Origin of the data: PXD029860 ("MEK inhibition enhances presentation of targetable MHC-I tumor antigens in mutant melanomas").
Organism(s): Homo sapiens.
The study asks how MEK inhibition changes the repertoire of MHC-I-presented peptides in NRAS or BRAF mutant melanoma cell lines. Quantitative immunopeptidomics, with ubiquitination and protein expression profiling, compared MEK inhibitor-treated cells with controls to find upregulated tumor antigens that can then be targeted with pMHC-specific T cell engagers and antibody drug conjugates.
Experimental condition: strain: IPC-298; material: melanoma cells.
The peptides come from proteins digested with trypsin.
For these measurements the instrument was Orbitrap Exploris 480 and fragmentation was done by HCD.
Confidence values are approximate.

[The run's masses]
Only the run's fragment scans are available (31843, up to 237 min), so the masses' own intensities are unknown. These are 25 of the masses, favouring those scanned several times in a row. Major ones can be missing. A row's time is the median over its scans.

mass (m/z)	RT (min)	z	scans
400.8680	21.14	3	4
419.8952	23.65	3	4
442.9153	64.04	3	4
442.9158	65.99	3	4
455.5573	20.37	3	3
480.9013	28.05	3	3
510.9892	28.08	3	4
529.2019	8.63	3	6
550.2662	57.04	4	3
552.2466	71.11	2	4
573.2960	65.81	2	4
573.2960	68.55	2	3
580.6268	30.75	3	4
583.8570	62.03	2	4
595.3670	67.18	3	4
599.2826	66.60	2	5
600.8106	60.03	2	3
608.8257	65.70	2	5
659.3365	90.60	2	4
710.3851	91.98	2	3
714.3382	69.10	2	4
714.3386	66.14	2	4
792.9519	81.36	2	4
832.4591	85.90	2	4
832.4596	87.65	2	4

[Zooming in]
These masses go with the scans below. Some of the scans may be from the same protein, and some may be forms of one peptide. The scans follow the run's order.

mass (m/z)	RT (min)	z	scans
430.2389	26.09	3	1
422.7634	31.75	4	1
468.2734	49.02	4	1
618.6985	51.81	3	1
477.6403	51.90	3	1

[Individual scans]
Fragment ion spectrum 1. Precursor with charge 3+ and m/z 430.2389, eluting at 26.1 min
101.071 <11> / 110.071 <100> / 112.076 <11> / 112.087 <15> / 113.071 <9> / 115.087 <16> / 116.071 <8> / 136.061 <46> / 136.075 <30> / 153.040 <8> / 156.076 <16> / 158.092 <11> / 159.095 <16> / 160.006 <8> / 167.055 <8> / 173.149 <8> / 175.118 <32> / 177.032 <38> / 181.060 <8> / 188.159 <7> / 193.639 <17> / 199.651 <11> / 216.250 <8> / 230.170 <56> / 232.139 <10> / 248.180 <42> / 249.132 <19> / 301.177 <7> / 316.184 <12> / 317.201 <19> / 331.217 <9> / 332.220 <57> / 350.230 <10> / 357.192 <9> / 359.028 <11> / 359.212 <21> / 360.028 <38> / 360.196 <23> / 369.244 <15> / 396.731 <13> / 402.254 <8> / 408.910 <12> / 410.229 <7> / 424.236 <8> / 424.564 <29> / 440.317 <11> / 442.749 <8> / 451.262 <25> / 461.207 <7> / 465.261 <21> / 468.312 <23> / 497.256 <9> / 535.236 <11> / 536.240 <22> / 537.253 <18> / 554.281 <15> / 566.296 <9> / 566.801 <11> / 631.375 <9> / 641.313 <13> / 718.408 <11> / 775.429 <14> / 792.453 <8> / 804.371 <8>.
Annotated peaks:
mz,ion
175.118,y1
232.139,y2
360.196,y3
497.256,y4
249.132,y4^2
554.281,y5
641.313,y6
804.371,y7
193.639,b1^2
792.453,b5
396.731,b5^2
465.261,b6^2
158.092,y1-NH3
537.253,y5-NH3
468.312,b2-NH3
631.375,b3-NH3
718.408,b4-NH3
359.212,b4-H2O^2
775.429,b5-NH3
424.236,prec-H2O^3
424.564,prec-NH3^3
101.071,imm(Q)
110.071,imm(H)
112.087,imm(R-NH3)
136.075,imm(Y)
230.170,whole tag
Hits: {"[+229.1629]-RVYSGHQGR": "high, 99%"}
From: Nucleolar RNA helicase 2 (DDX21, Q9NR30)

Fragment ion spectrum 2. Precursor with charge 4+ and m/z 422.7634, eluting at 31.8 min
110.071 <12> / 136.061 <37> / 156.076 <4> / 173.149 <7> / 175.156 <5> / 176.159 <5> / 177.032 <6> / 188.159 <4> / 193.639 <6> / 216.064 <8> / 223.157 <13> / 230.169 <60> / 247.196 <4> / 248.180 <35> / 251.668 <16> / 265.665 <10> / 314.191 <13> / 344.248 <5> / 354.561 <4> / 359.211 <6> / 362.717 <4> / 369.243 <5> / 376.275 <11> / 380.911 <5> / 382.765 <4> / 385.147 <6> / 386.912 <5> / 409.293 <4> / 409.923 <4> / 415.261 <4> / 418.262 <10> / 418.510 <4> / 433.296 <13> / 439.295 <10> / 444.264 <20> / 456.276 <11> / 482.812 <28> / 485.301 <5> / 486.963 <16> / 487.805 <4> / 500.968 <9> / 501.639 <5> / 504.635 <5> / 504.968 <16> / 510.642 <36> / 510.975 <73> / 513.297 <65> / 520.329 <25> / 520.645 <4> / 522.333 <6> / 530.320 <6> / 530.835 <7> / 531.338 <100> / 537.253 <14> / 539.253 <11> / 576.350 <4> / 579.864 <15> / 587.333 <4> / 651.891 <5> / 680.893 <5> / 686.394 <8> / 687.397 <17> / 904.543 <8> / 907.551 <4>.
Annotated peaks:
mz,ion
376.275,y1
433.296,y2
520.329,y3
439.295,y4^2
482.812,y5^2
531.338,y6^2
354.561,y6^3
579.864,y7^2
386.912,y7^3
651.891,y9^2
193.639,b1^2
530.320,b3
265.665,b3^2
314.191,b4^2
362.717,b5^2
522.333,y6-H2O^2
456.276,b2-NH3
513.297,b3-NH3
576.350,b7-NH3^2
418.262,prec-H2O^4
418.510,prec-NH3^4
230.169,whole tag
Hits: {"[+229.1629]-RSGPPSK[+229.1629]SGK[+229.1629]": "fairly high, 95%"}
From: Protein PRRC2C (PRRC2C, Q9Y520)

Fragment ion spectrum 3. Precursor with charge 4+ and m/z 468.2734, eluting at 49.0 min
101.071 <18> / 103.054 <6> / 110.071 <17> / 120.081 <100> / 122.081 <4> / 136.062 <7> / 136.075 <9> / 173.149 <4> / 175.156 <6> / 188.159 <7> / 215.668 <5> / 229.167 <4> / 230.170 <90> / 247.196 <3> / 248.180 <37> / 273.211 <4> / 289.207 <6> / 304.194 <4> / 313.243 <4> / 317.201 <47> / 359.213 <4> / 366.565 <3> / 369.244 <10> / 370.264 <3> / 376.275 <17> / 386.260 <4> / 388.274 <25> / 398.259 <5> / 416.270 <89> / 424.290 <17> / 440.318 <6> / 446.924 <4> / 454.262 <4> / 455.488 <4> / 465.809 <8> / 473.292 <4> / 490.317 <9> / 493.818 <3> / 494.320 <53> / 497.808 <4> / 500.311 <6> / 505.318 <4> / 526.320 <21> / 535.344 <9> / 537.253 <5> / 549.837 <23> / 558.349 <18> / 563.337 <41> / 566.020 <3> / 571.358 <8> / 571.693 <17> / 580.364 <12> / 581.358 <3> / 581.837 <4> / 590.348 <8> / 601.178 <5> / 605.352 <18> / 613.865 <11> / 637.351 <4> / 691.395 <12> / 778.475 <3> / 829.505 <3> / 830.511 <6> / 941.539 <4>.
Annotated peaks:
mz,ion
376.275,y1
490.317,y2
424.290,y3^2
497.808,y4^2
526.320,y5^2
590.348,y6^2
317.201,b1
416.270,b2
563.337,b3
691.395,b4
473.292,y2-NH3
465.809,y4-CH4SO^2
494.320,y5-CH4SO^2
558.349,y6-CH4SO^2
581.837,y6-NH3^2
398.259,b2-H2O
289.207,a1
388.274,a2
535.344,a3
101.071,imm(Q)
120.081,imm(F)
230.170,whole tag
Hits: {"[+229.1629]-SVFQQGM[+15.9949]K[+229.1629]NK[+229.1629]": "high, 99%"}
From: Sodium/potassium-transporting ATPase subunit alpha-1 (ATP1A1, P05023) (or a close relative)

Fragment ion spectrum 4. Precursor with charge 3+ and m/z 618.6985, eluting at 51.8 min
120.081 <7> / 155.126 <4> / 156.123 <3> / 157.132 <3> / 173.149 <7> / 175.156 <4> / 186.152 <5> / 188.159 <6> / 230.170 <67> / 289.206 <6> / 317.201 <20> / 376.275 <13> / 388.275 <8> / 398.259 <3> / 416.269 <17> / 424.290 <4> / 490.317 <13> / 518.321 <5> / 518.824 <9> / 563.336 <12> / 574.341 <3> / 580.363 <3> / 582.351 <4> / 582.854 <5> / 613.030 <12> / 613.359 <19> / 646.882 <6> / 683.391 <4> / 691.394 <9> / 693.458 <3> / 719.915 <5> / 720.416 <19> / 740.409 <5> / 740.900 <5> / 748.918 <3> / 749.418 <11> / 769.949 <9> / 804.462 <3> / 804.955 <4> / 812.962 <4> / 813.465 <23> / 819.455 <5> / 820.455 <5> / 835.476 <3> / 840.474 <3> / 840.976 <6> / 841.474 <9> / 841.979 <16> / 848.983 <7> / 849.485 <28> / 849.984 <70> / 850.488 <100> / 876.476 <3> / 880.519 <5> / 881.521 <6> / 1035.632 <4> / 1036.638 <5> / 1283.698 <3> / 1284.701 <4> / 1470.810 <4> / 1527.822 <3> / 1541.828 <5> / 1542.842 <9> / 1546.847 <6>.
Relative to scan 3, the neutral mass is about 15.99 Da lighter. Shared peaks include scan 3's b1, b2, b3, b4, y1, y2 and y3^2. Shifted by that mass, divided by the ion's charge: that scan's y5^2 to 518.321, y6^2 to 582.351.
Annotated peaks:
mz,ion
376.275,y1
490.317,y2
424.290,y3^2
1035.632,y5
518.321,y5^2
582.351,y6^2
719.915,y8^2
317.201,b1
416.269,b2
563.336,b3
691.394,b4
819.455,b5
876.476,b6
398.259,b2-H2O
289.206,a1
388.275,a2
120.081,imm(F)
230.170,whole tag
1036.638,y5 M+1
Hits: {"[+229.1629]-SVFQQGMK[+229.1629]NK[+229.1629]": "high, 99%"}
From: Sodium/potassium-transporting ATPase subunit alpha-1 (ATP1A1, P05023) (or a close relative)

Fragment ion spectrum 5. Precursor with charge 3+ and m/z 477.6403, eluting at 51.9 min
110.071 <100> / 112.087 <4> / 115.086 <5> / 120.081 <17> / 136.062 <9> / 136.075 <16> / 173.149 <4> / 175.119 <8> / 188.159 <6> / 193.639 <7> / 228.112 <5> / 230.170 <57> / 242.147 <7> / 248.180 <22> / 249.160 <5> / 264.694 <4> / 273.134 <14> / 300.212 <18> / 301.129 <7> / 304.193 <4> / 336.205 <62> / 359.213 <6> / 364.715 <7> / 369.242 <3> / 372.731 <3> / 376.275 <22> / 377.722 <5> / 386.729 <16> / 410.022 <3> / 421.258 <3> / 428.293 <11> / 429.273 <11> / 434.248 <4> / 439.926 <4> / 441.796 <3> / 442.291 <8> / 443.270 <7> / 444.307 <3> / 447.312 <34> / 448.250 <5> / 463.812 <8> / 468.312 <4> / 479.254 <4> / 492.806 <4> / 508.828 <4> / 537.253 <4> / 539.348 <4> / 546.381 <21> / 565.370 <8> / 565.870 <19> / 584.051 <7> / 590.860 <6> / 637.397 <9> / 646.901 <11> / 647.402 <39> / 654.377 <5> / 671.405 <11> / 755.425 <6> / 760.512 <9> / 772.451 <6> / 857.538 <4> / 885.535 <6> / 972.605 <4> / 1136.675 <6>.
Annotated peaks:
mz,ion
376.275,y1
447.312,y2
546.381,y3
760.512,y5
193.639,b1^2
671.405,b4
336.205,b4^2
772.451,b5
386.729,b5^2
885.535,b6
443.270,b6^2
492.806,b7^2
468.312,b2-NH3
539.348,b3-NH3
654.377,b4-NH3
755.425,b5-NH3
377.722,b5-H2O^2
857.538,a6
112.087,imm(R-NH3)
230.170,whole tag
Hits: {"[+229.1629]-RVADTIVAK[+229.1629]": "high, 99%"}
From: Cytoplasmic dynein 2 heavy chain 1 (DYNC2H1, Q8NCM8)

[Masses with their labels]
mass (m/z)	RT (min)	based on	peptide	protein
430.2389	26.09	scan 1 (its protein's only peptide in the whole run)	[+229.1629]-RVYSGHQGR	DDX21 (rests on one peptide)
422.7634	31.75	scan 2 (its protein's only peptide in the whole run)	[+229.1629]-RSGPPSK[+229.1629]SGK[+229.1629]	PRRC2C (rests on one peptide)
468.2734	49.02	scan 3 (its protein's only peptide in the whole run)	[+229.1629]-SVFQQGM[+15.9949]K[+229.1629]NK[+229.1629]	ATP1A1 (or a close relative) (rests on one peptide)
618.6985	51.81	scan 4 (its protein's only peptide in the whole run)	[+229.1629]-SVFQQGMK[+229.1629]NK[+229.1629]	ATP1A1 (or a close relative) (rests on one peptide)
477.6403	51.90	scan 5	[+229.1629]-RVADTIVAK[+229.1629]	DYNC2H1